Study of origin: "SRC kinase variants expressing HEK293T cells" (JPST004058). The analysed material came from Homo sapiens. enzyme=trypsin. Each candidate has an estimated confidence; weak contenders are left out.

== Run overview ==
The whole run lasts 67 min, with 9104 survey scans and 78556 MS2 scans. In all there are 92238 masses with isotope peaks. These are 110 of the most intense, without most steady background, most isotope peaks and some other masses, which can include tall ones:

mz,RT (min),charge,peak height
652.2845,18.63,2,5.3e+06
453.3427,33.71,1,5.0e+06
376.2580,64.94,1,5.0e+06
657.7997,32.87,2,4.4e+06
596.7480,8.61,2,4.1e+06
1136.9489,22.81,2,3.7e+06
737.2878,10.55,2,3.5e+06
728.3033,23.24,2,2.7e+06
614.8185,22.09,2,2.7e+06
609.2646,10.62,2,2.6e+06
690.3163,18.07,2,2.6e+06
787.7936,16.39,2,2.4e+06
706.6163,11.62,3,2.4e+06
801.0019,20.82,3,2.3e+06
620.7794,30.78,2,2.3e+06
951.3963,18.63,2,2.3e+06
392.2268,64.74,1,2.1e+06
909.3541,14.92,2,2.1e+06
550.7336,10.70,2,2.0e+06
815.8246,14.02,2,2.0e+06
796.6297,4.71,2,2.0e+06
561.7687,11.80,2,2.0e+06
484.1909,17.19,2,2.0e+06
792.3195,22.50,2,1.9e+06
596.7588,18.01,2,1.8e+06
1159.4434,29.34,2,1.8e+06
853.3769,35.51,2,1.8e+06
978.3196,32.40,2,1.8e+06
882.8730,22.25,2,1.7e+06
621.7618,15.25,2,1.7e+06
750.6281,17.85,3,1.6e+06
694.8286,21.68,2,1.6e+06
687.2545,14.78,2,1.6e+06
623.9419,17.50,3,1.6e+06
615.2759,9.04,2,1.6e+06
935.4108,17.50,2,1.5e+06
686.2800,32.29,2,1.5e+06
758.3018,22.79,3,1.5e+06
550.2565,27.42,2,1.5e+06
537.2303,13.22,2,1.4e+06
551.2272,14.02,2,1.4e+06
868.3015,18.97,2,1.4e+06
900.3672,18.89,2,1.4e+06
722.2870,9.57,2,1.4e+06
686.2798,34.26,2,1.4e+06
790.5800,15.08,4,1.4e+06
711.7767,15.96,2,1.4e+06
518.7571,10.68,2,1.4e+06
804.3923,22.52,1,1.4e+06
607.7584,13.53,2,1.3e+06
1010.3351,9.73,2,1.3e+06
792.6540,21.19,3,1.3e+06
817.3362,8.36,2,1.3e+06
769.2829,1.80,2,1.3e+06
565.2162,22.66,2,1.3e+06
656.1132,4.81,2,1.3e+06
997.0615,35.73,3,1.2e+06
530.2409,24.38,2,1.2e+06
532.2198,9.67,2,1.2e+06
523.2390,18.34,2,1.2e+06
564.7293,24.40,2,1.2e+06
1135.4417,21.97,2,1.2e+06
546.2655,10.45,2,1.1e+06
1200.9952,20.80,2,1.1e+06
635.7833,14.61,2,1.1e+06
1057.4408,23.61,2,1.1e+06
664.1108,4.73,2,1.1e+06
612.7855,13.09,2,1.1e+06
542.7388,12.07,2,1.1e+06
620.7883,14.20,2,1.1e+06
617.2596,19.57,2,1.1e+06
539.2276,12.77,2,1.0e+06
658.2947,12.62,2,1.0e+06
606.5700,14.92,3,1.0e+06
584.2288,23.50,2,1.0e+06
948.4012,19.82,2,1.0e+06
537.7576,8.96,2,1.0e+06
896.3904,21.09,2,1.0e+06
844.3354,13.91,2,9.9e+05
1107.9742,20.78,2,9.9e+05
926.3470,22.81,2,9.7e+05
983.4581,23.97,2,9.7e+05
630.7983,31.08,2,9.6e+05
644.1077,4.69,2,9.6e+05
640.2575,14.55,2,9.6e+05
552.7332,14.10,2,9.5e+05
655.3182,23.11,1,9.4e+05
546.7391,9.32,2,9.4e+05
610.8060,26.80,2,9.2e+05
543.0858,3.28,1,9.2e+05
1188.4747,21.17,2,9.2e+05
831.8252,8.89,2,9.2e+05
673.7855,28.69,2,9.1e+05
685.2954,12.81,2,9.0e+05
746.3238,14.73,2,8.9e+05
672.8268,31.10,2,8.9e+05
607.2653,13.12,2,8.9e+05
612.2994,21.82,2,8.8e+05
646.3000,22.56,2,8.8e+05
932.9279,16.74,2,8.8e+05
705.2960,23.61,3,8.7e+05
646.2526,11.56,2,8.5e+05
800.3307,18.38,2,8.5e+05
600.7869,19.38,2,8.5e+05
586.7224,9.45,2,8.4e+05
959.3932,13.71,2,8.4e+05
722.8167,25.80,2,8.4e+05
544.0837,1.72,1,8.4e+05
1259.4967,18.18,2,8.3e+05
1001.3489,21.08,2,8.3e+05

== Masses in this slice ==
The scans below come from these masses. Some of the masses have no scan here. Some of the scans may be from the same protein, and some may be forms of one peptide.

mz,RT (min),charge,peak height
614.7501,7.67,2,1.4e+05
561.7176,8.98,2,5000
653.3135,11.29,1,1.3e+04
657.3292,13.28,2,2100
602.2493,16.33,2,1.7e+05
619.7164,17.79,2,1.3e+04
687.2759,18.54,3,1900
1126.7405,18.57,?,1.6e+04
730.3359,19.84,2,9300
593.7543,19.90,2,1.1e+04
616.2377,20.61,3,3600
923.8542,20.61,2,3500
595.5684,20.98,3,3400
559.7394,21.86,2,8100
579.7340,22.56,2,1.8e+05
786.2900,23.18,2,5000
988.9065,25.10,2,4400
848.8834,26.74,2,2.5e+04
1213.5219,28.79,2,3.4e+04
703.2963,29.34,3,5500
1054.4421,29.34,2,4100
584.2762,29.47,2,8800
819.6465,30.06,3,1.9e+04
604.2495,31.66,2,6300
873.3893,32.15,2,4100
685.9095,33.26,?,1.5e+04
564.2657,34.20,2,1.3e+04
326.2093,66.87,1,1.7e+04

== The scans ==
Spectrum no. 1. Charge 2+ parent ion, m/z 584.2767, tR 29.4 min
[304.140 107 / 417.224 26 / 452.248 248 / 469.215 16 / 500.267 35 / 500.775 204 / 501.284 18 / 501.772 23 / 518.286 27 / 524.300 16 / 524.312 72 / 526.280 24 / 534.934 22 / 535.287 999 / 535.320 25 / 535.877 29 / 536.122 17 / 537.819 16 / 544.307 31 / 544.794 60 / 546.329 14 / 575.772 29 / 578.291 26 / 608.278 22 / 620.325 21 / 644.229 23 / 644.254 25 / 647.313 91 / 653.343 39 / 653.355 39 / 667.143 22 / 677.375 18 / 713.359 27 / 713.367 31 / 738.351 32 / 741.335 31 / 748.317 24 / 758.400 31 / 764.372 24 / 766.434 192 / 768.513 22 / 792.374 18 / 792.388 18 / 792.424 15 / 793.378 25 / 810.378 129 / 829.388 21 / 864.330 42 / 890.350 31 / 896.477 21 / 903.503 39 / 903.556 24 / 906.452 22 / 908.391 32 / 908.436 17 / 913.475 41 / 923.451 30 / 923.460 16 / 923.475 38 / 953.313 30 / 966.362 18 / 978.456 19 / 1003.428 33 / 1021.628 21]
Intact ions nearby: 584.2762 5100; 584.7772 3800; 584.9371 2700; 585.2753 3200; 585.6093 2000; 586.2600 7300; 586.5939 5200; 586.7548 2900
Putative IDs:
* S(+79.97)PHIETYLK (prob. 99%)
From: Nucleolar GTP-binding protein 2 (GNL2, Q13823)
Peak annotations: 304.14 (b3-H3PO4), 417.22 (b4-H3PO4), 452.25 (y7^2+), 500.78 (y8^2+), 524.31 (y4), 535.29 (parent-H3PO4^2+), 575.77 (parent-NH3^2+), 644.25 (b5), 647.31 (b6-H3PO4), 653.36 (y5), 766.43 (y6), 810.38 (b7-H3PO4), 890.35 (b7-H2O), 903.50 (y7), 923.46 (b8-H3PO4), 1003.43 (b8-H2O)

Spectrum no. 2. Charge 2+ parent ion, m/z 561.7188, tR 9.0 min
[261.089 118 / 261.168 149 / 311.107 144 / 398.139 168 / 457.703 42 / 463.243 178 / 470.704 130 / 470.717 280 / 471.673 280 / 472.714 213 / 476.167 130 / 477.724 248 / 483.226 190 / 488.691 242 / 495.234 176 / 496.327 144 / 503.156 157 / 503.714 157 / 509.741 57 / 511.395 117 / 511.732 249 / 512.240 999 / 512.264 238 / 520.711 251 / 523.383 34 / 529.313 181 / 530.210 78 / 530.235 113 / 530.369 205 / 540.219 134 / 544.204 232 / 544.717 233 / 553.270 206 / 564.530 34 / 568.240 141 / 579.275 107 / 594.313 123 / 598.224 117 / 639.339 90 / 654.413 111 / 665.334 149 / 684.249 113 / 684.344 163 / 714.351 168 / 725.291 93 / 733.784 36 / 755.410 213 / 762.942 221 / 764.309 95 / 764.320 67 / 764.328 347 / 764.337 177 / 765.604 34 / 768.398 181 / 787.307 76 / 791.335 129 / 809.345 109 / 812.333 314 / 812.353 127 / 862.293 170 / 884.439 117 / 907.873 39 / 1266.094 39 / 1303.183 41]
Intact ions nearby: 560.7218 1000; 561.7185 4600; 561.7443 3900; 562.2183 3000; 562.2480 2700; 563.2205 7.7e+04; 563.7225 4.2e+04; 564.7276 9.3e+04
Putative IDs:
* YM(+15.99)SGQTS(+79.97)PR (prob. 80%)
* YM(+15.99)SGQT(+79.97)SPR (prob. 10%)
The doubt is over which residue is modified.
From: Rab5 GDP/GTP exchange factor (RABGEF1, Q9UJ41)
Peak annotations (best match): 311.11 (b2), 398.14 (b3), 471.67 (y8-NH3^2+), 540.22 (y4), 714.35 (y7-H3PO4), 812.33 (y7)

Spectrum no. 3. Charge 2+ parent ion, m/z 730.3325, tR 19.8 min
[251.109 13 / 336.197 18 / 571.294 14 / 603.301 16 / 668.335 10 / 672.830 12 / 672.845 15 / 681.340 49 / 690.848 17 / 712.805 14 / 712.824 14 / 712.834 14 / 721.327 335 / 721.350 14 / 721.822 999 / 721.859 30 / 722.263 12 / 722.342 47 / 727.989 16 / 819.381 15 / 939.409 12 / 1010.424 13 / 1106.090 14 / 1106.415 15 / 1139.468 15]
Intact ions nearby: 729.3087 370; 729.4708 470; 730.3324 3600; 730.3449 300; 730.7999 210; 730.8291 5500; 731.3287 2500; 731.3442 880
Putative IDs:
* QRLY(+79.97)SEVAEER (prob. 60%)
* other (prob. 40%)
From: Centrosomal protein of 131 kDa (CEP131, Q9UPN4), if the peptide is right
Peak annotations: 603.30 (y5), 681.34 (parent-H3PO4^2+), 721.33 (parent-H2O^2+), 721.82 (parent-NH3^2+), 819.38 (y7), 939.41 (b7-NH3), 1010.42 (b8-NH3), 1139.47 (b9-NH3)

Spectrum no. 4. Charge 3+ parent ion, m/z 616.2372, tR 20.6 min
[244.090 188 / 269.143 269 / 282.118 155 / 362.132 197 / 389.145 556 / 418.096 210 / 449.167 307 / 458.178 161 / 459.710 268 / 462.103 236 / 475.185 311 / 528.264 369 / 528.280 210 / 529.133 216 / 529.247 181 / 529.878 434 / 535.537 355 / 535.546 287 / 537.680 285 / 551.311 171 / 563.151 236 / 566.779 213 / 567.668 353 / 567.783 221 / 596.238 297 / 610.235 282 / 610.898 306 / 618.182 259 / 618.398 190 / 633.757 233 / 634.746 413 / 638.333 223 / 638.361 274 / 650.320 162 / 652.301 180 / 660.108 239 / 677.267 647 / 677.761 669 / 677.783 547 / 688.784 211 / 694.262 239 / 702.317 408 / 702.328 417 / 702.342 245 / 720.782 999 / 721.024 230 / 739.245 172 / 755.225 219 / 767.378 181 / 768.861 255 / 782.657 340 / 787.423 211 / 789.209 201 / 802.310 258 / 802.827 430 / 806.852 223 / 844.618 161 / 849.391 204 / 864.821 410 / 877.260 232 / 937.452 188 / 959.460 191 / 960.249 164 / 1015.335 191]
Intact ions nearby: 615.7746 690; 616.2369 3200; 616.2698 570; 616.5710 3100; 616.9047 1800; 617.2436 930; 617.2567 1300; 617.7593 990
Putative IDs:
* ENYSSY(+79.97)SSFSSPHM(+15.99)K (prob. 95%)
From: DBIRD complex subunit ZNF326 (ZNF326, Q5BKZ1)
Peak annotations: 244.09 (b2), 389.15 (b3-H2O), 459.71 (y8-H2O^2+), 528.26 (y4), 610.24 (parent-H2O^3+), 633.76 (y10^2+), 638.33 (y6-CH4SO), 677.27 (y11^2+), 688.78 (y12-CH4SO^2+), 702.33 (y6), 720.78 (y12^2+), 802.31 (y13^2+), 849.39 (y7), 959.46 (y9-CH4SO)

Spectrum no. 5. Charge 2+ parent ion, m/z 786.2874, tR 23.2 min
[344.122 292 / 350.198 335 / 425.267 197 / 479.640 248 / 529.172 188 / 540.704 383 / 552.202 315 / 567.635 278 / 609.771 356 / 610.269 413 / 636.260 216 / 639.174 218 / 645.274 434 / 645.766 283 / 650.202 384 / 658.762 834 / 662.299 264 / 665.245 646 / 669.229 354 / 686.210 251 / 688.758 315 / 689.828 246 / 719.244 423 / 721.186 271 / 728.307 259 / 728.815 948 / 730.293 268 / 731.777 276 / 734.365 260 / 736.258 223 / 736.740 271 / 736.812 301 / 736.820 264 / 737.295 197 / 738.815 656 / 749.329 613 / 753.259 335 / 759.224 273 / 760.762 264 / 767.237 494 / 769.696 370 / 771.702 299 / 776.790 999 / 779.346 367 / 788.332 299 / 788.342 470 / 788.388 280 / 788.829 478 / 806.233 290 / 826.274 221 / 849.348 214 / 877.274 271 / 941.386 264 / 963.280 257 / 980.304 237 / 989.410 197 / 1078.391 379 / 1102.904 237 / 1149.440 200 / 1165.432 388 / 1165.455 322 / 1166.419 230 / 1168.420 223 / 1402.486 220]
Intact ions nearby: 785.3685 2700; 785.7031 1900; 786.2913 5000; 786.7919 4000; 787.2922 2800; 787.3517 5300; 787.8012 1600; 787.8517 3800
Putative IDs:
* ENYSSY(+79.97)SSFSSPH (prob. 60%)
* other (prob. 40%)
From: DBIRD complex subunit ZNF326 (ZNF326, Q5BKZ1), if the peptide is right
Peak annotations: 737.30 (parent-H3PO4^2+), 806.23 (b6-H2O), 980.30 (b8-H2O), 1078.39 (y9), 1165.43 (y10)

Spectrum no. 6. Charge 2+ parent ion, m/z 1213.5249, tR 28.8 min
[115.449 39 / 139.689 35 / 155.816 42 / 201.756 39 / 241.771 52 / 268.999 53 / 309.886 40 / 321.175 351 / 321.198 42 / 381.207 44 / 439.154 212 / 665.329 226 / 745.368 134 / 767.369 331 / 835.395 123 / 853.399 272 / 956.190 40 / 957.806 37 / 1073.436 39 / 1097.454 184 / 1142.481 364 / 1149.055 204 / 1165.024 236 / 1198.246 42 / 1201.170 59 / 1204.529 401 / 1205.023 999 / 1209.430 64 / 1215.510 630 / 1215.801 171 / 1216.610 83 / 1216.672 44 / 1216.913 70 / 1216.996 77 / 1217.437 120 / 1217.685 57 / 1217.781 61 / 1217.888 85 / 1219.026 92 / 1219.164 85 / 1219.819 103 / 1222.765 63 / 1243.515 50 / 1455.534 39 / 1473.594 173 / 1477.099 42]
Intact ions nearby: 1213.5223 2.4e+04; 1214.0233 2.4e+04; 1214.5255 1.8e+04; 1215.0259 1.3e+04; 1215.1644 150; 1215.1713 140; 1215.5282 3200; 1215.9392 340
Putative IDs:
* HGDEIITSTTSNY(+79.97)ETQTFSSK (prob. 10%)
* HGDEIITSTTS(+79.97)NYETQTFSSK (prob. 10%)
* HGDEIITSTTSNYET(+79.97)QTFSSK (prob. 10%)
* HGDEIITSTT(+79.97)SNYETQTFSSK (prob. 10%)
* other (prob. 60%)
The doubt is over which residue is modified.
From: Pre-mRNA-processing-splicing factor 8 (PRPF8, Q6P2Q9), if the peptide is right
Peak annotations (best match): 321.18 (y3), 439.15 (b4), 665.33 (b6), 835.40 (b8-H2O), 853.40 (b8), 1204.53 (parent-H2O^2+), 1205.02 (parent-NH3^2+)

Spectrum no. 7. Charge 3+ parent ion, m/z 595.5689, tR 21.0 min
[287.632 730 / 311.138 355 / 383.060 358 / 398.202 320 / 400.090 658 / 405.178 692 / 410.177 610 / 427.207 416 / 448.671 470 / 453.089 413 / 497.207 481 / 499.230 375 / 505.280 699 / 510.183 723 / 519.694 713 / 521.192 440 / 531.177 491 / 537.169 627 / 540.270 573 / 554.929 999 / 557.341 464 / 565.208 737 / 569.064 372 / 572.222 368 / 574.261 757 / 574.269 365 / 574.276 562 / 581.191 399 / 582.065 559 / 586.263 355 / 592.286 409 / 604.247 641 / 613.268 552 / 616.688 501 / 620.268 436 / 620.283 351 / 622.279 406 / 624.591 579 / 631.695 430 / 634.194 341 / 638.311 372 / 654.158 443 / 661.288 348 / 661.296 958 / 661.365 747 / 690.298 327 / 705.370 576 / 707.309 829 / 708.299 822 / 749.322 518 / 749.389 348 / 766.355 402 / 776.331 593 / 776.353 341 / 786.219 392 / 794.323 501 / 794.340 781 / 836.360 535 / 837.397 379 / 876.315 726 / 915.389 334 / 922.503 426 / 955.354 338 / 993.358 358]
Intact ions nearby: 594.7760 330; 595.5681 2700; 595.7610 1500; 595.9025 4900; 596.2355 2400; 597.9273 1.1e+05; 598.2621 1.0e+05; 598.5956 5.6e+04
Putative IDs:
* GRENYSSYS(+79.97)SFSSPH (prob. 30%)
* GRENYSSY(+79.97)SSFSSPH (prob. 20%)
* other (prob. 50%)
The doubt is over which residue is modified.
From: DBIRD complex subunit ZNF326 (ZNF326, Q5BKZ1), if the peptide is right
Peak annotations (best match): 287.63 (y5^2+), 574.26 (y5), 592.29 (a5), 620.28 (b5), 661.30 (y6), 690.30 (b6-NH3), 707.31 (b6), 776.33 (b7-H2O), 794.34 (b7)

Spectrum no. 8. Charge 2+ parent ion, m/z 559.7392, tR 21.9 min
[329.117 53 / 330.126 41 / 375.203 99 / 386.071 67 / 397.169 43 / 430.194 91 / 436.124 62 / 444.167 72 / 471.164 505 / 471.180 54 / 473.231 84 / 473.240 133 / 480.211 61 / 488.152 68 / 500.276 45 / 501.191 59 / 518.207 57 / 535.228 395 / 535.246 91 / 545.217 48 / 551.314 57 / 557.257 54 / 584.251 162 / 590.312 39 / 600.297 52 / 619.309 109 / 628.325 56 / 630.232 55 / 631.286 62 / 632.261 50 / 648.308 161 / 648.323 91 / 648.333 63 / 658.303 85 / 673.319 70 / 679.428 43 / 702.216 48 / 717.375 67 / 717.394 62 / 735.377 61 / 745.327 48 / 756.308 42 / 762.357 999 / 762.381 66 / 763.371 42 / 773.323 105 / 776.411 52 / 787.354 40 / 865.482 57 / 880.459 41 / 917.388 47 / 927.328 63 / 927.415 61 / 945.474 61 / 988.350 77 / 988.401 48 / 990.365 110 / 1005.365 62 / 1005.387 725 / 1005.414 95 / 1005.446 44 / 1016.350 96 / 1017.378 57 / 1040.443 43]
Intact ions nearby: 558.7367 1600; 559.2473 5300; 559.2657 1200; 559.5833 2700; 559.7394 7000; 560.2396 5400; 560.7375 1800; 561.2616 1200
Putative IDs:
* IY(+79.97)NLC(+57.02)AER (prob. 99%)
From: Phosphatidylinositol 3,4,5-trisphosphate 3-phosphatase and dual-specificity protein phosphatase PTEN (PTEN, P60484)
Peak annotations: 375.20 (y3), 471.16 (b3), 518.21 (y4-NH3), 535.23 (y4), 584.25 (b4), 631.29 (y5-NH3), 648.31 (y5), 745.33 (y6-NH3), 762.36 (y6), 927.33 (b7-NH3), 988.35 (y7-NH3), 1005.39 (y7)

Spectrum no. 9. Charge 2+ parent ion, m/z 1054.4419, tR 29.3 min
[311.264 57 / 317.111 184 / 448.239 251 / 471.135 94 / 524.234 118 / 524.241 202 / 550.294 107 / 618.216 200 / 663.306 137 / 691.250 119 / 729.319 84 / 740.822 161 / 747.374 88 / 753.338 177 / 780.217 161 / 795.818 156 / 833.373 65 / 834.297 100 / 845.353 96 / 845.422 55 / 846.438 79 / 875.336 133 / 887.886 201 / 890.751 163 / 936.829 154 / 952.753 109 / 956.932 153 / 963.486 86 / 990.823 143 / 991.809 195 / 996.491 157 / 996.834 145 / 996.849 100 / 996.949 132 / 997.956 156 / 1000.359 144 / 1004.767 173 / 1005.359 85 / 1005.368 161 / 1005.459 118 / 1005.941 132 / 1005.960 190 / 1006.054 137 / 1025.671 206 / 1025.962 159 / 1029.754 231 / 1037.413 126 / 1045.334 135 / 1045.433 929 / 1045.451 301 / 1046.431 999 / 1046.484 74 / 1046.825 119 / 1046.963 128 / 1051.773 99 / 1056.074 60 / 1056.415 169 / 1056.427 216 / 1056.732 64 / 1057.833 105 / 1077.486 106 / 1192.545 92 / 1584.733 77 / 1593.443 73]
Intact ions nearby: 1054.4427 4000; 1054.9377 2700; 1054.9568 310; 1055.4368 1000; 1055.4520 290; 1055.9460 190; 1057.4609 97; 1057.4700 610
Putative IDs:
* EHSGLS(+79.97)PQDDTNSGMSIPR (prob. 85%)
* other (prob. 15%)
From: Nuclear receptor coactivator 1 (NCOA1, Q15788)
Peak annotations: 524.24 (b5), 747.37 (y7), 1045.43 (parent-H2O^2+), 1077.49 (y10)

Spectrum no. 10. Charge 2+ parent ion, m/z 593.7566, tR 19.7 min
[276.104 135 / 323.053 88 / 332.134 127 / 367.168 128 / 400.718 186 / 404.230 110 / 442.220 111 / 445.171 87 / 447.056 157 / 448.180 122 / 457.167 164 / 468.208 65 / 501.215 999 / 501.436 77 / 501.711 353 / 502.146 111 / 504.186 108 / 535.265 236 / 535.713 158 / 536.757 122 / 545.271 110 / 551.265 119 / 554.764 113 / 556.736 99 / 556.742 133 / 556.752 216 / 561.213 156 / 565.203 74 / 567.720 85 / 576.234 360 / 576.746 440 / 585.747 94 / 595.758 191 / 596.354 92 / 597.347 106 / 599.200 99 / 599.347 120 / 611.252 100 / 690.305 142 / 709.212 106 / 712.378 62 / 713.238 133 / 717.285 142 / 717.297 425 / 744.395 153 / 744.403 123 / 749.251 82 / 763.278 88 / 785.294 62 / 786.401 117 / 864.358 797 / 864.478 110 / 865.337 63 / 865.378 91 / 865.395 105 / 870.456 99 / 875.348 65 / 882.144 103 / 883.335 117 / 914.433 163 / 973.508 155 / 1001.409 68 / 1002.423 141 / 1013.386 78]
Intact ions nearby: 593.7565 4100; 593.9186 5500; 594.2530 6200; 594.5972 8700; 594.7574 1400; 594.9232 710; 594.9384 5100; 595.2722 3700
Putative IDs:
* GQHFY(+79.97)AVER (prob. 99%)
From: Thyroid receptor-interacting protein 6 (TRIP6, Q15654)
Peak annotations: 501.22 (y7^2+), 556.74 (y8-NH3^2+), 599.20 (int HFY(+79.97)A), 713.24 (b5), 717.30 (y5), 864.36 (y6), 865.34 (b7-H2O), 883.34 (b7), 1001.41 (y7)

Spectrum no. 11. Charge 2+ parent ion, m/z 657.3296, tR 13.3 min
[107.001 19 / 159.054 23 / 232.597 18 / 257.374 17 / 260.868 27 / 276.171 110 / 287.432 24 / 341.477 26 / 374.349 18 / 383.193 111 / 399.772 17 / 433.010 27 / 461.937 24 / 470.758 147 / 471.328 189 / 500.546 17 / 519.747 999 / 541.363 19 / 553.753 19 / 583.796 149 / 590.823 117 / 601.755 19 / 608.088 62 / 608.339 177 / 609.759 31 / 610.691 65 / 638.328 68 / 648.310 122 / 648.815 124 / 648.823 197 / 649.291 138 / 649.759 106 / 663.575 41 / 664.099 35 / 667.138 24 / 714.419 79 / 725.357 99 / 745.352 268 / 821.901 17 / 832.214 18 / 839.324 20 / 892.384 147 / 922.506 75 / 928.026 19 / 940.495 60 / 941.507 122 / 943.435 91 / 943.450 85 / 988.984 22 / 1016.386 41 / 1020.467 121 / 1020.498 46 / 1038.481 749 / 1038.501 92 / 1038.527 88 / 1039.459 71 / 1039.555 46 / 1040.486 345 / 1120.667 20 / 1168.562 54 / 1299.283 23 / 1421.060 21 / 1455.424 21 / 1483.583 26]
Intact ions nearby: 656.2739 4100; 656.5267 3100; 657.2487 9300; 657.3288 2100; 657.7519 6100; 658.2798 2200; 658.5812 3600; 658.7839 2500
Putative IDs:
* FKPESSS(+79.97)PVKK (prob. 98%)
From: Membrane-associated guanylate kinase, WW and PDZ domain-containing protein 3 (MAGI3, Q5TCQ9)
Peak annotations: 276.17 (b2), 470.76 (y9-H3PO4^2+), 471.33 (y4), 519.75 (y9^2+), 583.80 (y10^2+), 608.34 (parent-H3PO4^2+), 638.33 (y5), 648.82 (parent-NH3^2+), 714.42 (y7-H3PO4), 725.36 (y6), 745.35 (b7-H3PO4), 940.50 (y9-H3PO4), 1020.47 (y9-H2O), 1038.48 (y9), 1039.46 (b9)

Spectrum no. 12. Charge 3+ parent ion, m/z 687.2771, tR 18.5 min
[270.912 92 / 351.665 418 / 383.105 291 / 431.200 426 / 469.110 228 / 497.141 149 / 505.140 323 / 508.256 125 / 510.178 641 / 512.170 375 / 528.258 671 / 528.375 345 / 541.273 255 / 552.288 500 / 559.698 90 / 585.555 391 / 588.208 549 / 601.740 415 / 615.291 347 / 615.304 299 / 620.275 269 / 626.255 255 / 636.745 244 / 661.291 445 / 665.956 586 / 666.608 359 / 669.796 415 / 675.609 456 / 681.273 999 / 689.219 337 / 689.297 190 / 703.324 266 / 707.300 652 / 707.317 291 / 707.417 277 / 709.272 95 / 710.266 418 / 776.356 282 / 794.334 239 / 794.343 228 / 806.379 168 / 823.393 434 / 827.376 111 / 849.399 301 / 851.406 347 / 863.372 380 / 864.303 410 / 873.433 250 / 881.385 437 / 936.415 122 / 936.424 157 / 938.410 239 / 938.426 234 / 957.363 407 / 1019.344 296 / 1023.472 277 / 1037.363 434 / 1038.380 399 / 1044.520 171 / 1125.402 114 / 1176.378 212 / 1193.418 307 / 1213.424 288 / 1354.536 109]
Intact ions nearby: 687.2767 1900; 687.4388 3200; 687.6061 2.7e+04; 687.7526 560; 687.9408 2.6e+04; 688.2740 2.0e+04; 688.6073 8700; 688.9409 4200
Putative IDs:
* GRENYSSY(+79.97)SSFSSPHM(+15.99)K (prob. 95%)
From: DBIRD complex subunit ZNF326 (ZNF326, Q5BKZ1)
Peak annotations: 351.67 (y6^2+), 431.20 (y3), 510.18 (b8-H2O^2+), 528.26 (y4), 615.29 (y5), 620.28 (b5), 681.27 (parent-H2O^3+), 689.30 (b6-H2O), 707.32 (b6), 794.34 (b7), 849.40 (y7), 936.42 (y8), 957.36 (b16^2+), 1019.34 (b8-H2O), 1023.47 (y9), 1037.36 (b8), 1193.42 (b10-H2O)

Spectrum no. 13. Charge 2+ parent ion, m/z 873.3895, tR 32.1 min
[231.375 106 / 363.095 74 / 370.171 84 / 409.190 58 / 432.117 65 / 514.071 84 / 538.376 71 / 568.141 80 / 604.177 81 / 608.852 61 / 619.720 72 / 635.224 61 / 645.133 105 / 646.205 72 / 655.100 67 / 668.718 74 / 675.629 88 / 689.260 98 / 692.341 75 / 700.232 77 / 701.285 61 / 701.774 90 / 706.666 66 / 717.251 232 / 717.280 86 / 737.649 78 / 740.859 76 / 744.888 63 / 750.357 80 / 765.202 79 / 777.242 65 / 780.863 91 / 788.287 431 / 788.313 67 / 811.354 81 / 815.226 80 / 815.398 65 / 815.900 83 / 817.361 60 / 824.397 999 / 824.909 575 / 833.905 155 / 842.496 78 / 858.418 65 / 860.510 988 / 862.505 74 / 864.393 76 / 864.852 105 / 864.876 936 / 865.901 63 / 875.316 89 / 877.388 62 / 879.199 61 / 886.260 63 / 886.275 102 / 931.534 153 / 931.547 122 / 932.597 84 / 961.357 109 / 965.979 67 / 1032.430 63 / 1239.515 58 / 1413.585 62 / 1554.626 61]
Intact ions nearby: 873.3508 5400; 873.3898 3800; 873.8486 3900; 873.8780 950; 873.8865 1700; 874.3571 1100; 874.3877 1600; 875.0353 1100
Putative IDs:
* C(+57.02)SDS(+79.97)DGLAPPQHLIR (prob. 90%)
From: Cellular tumor antigen p53 (TP53, P04637)
Peak annotations: 363.10 (b3), 432.12 (b4-H3PO4), 604.18 (b6-H3PO4), 608.85 (y11^2+), 645.13 (b5), 692.34 (y12^2+), 717.25 (b7-H3PO4), 740.86 (y13-H2O^2+), 788.29 (b8-H3PO4), 815.23 (b7), 824.40 (parent-H3PO4^2+), 860.51 (y7), 864.39 (parent-H2O^2+), 864.88 (parent-NH3^2+), 886.26 (b8), 931.55 (y8), 1554.63 (b14-NH3)

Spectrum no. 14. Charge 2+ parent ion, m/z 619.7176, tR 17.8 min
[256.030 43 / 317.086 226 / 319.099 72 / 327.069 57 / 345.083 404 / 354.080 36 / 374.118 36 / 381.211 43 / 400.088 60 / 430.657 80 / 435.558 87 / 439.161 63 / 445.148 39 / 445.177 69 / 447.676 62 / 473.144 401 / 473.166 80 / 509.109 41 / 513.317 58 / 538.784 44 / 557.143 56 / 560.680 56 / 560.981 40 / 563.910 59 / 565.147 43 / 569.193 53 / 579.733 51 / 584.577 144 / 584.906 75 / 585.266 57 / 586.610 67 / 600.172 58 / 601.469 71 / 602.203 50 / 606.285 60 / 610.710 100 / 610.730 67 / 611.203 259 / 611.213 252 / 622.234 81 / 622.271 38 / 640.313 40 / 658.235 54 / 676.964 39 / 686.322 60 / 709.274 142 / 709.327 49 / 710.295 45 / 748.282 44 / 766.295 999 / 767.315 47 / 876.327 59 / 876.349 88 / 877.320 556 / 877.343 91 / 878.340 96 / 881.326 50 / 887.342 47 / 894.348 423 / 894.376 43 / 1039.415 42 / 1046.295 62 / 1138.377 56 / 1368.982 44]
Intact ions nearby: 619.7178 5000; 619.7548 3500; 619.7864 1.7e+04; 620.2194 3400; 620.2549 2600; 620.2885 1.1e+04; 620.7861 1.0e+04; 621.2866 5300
Putative IDs:
* TY(+79.97)QGSY(+79.97)GFR (prob. 99%)
From: Cellular tumor antigen p53 (TP53, P04637)
Peak annotations: 317.09 (a2), 327.07 (b2-H2O), 345.08 (b2), 439.16 (y7-NH3^2+), 445.15 (a3), 447.68 (y7^2+), 473.14 (b3), 560.68 (y8-NH3^2+), 569.19 (y8^2+), 600.17 (b5-NH3), 610.71 (parent-H2O^2+), 611.20 (parent-NH3^2+), 622.23 (y4), 709.27 (y5), 748.28 (y6-H2O), 766.30 (y6), 876.35 (y7-H2O), 877.32 (y7-NH3), 894.35 (y7), 1046.30 (b8-H2O)

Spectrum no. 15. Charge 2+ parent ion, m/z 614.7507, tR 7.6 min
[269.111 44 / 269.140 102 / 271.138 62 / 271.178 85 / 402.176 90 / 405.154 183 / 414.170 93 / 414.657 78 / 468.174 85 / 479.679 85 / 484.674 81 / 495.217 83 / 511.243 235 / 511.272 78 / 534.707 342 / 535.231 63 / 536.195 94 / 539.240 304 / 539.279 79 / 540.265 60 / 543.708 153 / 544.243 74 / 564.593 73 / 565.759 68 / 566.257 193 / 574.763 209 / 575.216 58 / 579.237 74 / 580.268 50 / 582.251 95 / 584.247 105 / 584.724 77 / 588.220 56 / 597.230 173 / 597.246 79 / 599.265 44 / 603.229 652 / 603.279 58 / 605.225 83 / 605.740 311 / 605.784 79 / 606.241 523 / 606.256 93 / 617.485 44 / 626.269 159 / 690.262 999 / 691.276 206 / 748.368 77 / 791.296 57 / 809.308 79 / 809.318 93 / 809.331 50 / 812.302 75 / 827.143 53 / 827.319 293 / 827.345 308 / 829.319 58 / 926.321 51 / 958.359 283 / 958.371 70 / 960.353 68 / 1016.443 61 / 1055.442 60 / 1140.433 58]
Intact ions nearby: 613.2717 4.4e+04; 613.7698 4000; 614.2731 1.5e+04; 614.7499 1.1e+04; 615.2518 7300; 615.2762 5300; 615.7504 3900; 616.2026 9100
Putative IDs:
* AAQMHSGY(+79.97)QR (prob. 99%)
From: RNA-binding protein 14 (RBM14, Q96PK6)
Peak annotations: 271.14 (b3), 402.18 (b4), 405.15 (y6-H2O^2+), 414.17 (y6^2+), 479.68 (y7^2+), 511.24 (a5), 534.71 (y8-H2O^2+), 539.24 (b5), 543.71 (y8^2+), 565.76 (parent-H3PO4^2+), 579.24 (y9^2+), 603.23 (y4), 605.74 (parent-H2O^2+), 606.24 (parent-NH3^2+), 626.27 (b6), 690.26 (y5), 809.31 (y6-H2O), 827.32 (y6), 926.32 (b8), 958.36 (y7), 1140.43 (y9-NH3)

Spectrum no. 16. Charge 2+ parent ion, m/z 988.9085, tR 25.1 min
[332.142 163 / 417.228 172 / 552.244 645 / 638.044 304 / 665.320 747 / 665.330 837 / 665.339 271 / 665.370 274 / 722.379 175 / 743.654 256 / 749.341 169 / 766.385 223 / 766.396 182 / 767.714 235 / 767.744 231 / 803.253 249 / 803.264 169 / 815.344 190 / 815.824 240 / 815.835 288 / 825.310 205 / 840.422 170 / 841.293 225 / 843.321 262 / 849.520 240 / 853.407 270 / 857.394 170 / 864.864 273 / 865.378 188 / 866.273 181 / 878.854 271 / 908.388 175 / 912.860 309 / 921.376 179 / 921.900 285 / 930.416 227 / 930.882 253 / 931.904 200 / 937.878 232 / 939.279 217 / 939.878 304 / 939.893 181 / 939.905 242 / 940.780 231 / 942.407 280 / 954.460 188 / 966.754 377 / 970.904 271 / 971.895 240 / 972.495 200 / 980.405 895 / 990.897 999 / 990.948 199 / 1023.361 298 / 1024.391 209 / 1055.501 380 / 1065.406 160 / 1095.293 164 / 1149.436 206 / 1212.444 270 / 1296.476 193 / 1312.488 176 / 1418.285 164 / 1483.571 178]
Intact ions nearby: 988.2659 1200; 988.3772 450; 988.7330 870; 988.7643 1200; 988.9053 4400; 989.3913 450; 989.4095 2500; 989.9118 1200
Putative IDs:
* HGDEIITSTTSNY(+79.97)ETQT (prob. 35%)
* HGDEIITSTTS(+79.97)NYETQT (prob. 25%)
* other (prob. 40%)
The doubt is over which residue is modified.
From: Pre-mRNA-processing-splicing factor 8 (PRPF8, Q6P2Q9), if the peptide is right
Peak annotations (best match): 332.14 (y3-NH3), 552.24 (b5), 665.33 (b6), 766.39 (b7), 853.41 (b8), 939.91 (parent-H3PO4^2+), 954.46 (b9), 980.41 (parent-NH3^2+), 1023.36 (y8), 1055.50 (b10), 1312.49 (y11)

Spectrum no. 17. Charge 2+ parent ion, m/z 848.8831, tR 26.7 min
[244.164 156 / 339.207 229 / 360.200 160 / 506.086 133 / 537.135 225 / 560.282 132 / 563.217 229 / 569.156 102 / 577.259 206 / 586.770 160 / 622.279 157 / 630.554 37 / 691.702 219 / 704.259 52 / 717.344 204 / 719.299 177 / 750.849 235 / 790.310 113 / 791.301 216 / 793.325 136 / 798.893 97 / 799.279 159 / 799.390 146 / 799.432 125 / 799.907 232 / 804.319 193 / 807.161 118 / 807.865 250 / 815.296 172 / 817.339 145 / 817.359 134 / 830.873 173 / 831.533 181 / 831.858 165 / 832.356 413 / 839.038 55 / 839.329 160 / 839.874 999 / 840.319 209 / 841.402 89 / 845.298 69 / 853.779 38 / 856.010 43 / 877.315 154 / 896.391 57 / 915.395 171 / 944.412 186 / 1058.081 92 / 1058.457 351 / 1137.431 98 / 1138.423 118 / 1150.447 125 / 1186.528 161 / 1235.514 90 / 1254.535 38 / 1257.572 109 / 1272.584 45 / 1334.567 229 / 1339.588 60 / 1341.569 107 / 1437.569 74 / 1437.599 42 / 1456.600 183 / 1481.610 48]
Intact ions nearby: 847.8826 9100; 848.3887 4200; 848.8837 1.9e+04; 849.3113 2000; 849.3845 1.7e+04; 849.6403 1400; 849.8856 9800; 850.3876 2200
Putative IDs: unassigned

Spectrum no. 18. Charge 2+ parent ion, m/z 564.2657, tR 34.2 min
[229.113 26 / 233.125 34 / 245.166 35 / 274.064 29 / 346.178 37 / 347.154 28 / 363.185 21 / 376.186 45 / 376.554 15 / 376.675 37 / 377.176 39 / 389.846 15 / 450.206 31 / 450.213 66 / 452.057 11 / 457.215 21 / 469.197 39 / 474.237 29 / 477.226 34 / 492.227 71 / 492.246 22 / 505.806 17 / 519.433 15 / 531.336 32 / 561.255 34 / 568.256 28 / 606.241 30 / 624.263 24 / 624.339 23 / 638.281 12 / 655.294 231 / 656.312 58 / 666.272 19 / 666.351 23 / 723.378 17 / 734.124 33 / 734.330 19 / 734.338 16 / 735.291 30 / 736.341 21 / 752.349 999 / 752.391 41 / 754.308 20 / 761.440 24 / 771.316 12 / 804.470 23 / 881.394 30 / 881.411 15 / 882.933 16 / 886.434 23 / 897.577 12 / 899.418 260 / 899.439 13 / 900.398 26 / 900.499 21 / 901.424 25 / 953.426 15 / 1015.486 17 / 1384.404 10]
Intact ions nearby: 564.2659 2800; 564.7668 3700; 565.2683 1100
Putative IDs:
* DLFPYEESK (prob. 99%)
From: Hepatoma-derived growth factor (HDGF, P51858)
Peak annotations: 363.19 (y3), 376.19 (b3), 376.68 (y6^2+), 450.21 (y7^2+), 492.23 (y4), 606.24 (int PYEES), 655.29 (y5), 734.34 (y6-H2O), 752.35 (y6), 881.41 (y7-H2O), 899.42 (y7)

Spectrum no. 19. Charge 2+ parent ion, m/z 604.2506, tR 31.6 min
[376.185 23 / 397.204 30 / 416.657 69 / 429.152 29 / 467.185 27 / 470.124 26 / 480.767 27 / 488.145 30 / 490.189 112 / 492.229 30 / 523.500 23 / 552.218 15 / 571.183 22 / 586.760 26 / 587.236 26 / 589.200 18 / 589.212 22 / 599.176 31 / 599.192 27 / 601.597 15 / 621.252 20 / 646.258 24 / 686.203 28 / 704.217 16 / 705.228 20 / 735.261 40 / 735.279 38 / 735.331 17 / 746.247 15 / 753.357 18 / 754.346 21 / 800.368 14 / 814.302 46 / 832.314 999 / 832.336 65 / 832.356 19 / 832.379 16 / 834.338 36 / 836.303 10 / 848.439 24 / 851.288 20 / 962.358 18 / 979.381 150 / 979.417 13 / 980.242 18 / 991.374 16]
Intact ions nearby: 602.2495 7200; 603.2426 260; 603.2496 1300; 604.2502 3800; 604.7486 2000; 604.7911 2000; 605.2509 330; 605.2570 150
Relative to scan 18, this peptide measures about 79.97 Da heavier. Recurring here: that scan's b3 and y4. Shifted by that mass, divided by the ion's charge: that scan's y5 to 735.26, y6 to 832.31, y6^2+ to 416.66, y7 to 979.38, y7^2+ to 490.19.
Putative IDs:
* DLFPY(+79.97)EESK (prob. 99%)
From: Hepatoma-derived growth factor (HDGF, P51858)
Peak annotations: 376.19 (b3), 416.66 (y6^2+), 490.19 (y7^2+), 492.23 (y4), 599.18 (int PY(+79.97)EE), 686.20 (int PY(+79.97)EES), 735.26 (y5), 814.30 (y6-H2O), 832.31 (y6), 962.36 (y7-NH3), 979.38 (y7)

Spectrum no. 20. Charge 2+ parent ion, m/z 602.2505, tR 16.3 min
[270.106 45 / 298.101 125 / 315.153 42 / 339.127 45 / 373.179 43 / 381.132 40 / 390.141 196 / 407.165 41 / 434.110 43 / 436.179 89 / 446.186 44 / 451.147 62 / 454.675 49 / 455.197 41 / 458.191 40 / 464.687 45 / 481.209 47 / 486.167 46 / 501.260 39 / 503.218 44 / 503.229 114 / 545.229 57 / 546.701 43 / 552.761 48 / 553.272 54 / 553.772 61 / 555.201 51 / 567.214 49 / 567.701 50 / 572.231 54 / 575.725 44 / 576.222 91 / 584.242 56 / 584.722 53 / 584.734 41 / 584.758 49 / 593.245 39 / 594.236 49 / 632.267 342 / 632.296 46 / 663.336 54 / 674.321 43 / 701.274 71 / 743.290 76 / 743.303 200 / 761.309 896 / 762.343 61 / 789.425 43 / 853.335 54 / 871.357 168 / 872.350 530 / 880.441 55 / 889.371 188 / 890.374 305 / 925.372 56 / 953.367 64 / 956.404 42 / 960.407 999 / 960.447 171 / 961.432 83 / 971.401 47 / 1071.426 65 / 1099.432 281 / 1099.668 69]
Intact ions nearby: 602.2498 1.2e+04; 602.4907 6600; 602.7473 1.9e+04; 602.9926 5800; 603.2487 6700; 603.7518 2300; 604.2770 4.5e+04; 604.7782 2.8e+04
Putative IDs:
* NEAQEEIY(+79.97)K (prob. 99%)
From: Nucleolar GTP-binding protein 2 (GNL2, Q13823)
Peak annotations: 298.10 (b3-NH3), 390.14 (y2), 436.18 (y6-H2O^2+), 458.19 (int EAQE), 486.17 (int EIY(+79.97)), 503.23 (y3), 545.23 (y8^2+), 555.20 (b5-NH3), 572.23 (b5), 593.25 (parent-H2O^2+), 632.27 (y4), 701.27 (b6), 743.30 (y5-H2O), 761.31 (y5), 871.36 (y6-H2O), 872.35 (y6-NH3), 889.37 (y6), 960.41 (y7)

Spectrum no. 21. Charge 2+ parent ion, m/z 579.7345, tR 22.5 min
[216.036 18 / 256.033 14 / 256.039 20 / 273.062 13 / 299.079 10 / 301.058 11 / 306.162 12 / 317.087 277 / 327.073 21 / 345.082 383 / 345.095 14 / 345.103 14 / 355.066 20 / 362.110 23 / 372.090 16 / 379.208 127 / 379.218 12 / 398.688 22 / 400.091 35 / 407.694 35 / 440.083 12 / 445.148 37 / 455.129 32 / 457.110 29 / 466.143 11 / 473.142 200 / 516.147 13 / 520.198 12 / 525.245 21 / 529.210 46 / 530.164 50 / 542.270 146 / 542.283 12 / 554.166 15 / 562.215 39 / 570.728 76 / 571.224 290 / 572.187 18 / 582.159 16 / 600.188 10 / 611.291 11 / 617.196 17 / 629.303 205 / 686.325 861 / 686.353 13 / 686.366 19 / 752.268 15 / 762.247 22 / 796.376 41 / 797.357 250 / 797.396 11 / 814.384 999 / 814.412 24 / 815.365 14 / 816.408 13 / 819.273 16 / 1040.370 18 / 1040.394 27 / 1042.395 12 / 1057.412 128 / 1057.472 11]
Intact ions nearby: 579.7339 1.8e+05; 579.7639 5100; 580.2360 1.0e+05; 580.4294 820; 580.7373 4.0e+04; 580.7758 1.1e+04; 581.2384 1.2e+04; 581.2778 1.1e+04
Compared with scan 14, this peptide measures about 79.97 Da lighter. The peaks in common include scan 14's b2 and b3. Moved by the same mass, divided by the ion's charge: that scan's y4 to 542.27, y5 to 629.30, y6 to 686.33, y7 to 814.38, y7^2+ to 407.69.
Putative IDs:
* TY(+79.97)QGSYGFR (prob. 99%)
From: Cellular tumor antigen p53 (TP53, P04637)
Peak annotations: 317.09 (a2), 327.07 (b2-H2O), 345.08 (b2), 379.21 (y3), 398.69 (y7-H2O^2+), 407.69 (y7^2+), 445.15 (a3), 455.13 (b3-H2O), 473.14 (b3), 516.15 (int Y(+79.97)QGS), 525.25 (y4-NH3), 529.21 (y8^2+), 530.16 (b4), 542.27 (y4), 570.73 (parent-H2O^2+), 571.22 (parent-NH3^2+), 611.29 (y5-H2O), 617.20 (b5), 629.30 (y5), 686.33 (y6), 762.25 (b6-H2O), 796.38 (y7-H2O), 797.36 (y7-NH3), 814.38 (y7), 819.27 (b7-H2O), 1040.39 (y8-NH3), 1057.41 (y8)

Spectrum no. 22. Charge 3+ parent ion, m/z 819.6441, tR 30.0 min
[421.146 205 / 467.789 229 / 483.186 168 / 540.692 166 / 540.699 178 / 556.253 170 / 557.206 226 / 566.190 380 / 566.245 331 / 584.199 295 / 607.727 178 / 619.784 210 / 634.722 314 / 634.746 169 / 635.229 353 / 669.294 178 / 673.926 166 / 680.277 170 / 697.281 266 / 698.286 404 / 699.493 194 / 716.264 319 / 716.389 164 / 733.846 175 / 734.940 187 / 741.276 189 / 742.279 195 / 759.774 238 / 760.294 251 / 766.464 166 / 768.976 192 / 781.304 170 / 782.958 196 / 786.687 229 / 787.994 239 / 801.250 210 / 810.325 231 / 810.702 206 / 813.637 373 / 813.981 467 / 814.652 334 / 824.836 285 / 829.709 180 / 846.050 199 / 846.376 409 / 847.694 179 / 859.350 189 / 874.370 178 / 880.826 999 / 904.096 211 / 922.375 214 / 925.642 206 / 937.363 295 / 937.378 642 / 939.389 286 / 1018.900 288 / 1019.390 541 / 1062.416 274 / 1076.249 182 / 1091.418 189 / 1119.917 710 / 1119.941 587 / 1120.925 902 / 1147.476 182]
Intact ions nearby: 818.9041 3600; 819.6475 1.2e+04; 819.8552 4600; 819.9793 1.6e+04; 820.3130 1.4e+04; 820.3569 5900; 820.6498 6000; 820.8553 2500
Putative IDs:
* SMDSYLNQSY(+79.97)GMDNHSGGGGGSR (prob. 60%)
* SMDSYLNQSYGMDNHS(+79.97)GGGGGSR (prob. 25%)
* other (prob. 15%)
The doubt is over which residue is modified.
From: DBIRD complex subunit ZNF326 (ZNF326, Q5BKZ1)
Peak annotations (best match): 421.15 (b4), 566.19 (b5-H2O), 584.20 (b5), 669.29 (a6), 697.28 (b6), 716.26 (y14^2+), 759.77 (y15^2+), 813.64 (parent-H2O^3+), 813.98 (parent-NH3^3+), 880.83 (y17^2+), 922.38 (b8-NH3), 937.36 (y18^2+), 939.39 (b8), 1018.90 (y19^2+), 1062.42 (y20^2+), 1119.92 (y21^2+)

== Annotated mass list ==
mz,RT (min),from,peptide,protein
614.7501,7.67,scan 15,AAQMHSGY(+79.97)QR,RBM14
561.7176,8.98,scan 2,YM(+15.99)SGQTS(+79.97)PR (site uncertain),RABGEF1
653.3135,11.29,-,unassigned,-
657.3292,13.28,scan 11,FKPESSS(+79.97)PVKK,MAGI3
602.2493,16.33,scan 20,NEAQEEIY(+79.97)K,GNL2
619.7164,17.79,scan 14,TY(+79.97)QGSY(+79.97)GFR,TP53
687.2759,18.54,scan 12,GRENYSSY(+79.97)SSFSSPHM(+15.99)K,ZNF326
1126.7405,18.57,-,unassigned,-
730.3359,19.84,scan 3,QRLY(+79.97)SEVAEER (uncertain),"CEP131, if the peptide is right"
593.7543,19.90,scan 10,GQHFY(+79.97)AVER,TRIP6
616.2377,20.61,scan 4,ENYSSY(+79.97)SSFSSPHM(+15.99)K,ZNF326
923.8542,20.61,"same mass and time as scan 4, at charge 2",ENYSSY(+79.97)SSFSSPHM(+15.99)K,ZNF326
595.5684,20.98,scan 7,GRENYSSYS(+79.97)SFSSPH (only a guess),"ZNF326, if the peptide is right"
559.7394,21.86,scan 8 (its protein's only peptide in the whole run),IY(+79.97)NLC(+57.02)AER,PTEN (rests on one peptide)
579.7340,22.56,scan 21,TY(+79.97)QGSYGFR,TP53
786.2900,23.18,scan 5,ENYSSY(+79.97)SSFSSPH (uncertain),"ZNF326, if the peptide is right"
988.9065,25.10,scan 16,HGDEIITSTTSNY(+79.97)ETQT (only a guess),"PRPF8, if the peptide is right"
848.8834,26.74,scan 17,unassigned,-
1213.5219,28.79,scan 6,HGDEIITSTTSNY(+79.97)ETQTFSSK (only a guess),"PRPF8, if the peptide is right"
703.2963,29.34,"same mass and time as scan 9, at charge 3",EHSGLS(+79.97)PQDDTNSGMSIPR,NCOA1
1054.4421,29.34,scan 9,EHSGLS(+79.97)PQDDTNSGMSIPR,NCOA1
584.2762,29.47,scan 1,S(+79.97)PHIETYLK,GNL2
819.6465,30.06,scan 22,SMDSYLNQSY(+79.97)GMDNHSGGGGGSR (site uncertain),ZNF326
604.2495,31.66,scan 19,DLFPY(+79.97)EESK,HDGF
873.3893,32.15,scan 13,C(+57.02)SDS(+79.97)DGLAPPQHLIR,TP53
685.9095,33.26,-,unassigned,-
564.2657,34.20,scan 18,DLFPYEESK,HDGF
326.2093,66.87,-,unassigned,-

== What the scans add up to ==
- Scans 1 and 20: 2 peptides of Nucleolar GTP-binding protein 2 (GNL2, Q13823). These scans cover residues 191-199 and 234-242 of its 731 residues.
- Scans 4, 12 and 22: 3 peptides of DBIRD complex subunit ZNF326 (ZNF326, Q5BKZ1). These scans cover residues 48-70 and 150-166 of its 582 residues. Scans 5 and 7 may belong here too.
- Scans 13, 14 and 21: 2 peptides of Cellular tumor antigen p53 (TP53, P04637). These scans cover residues 102-110 and 182-196 of its 393 residues.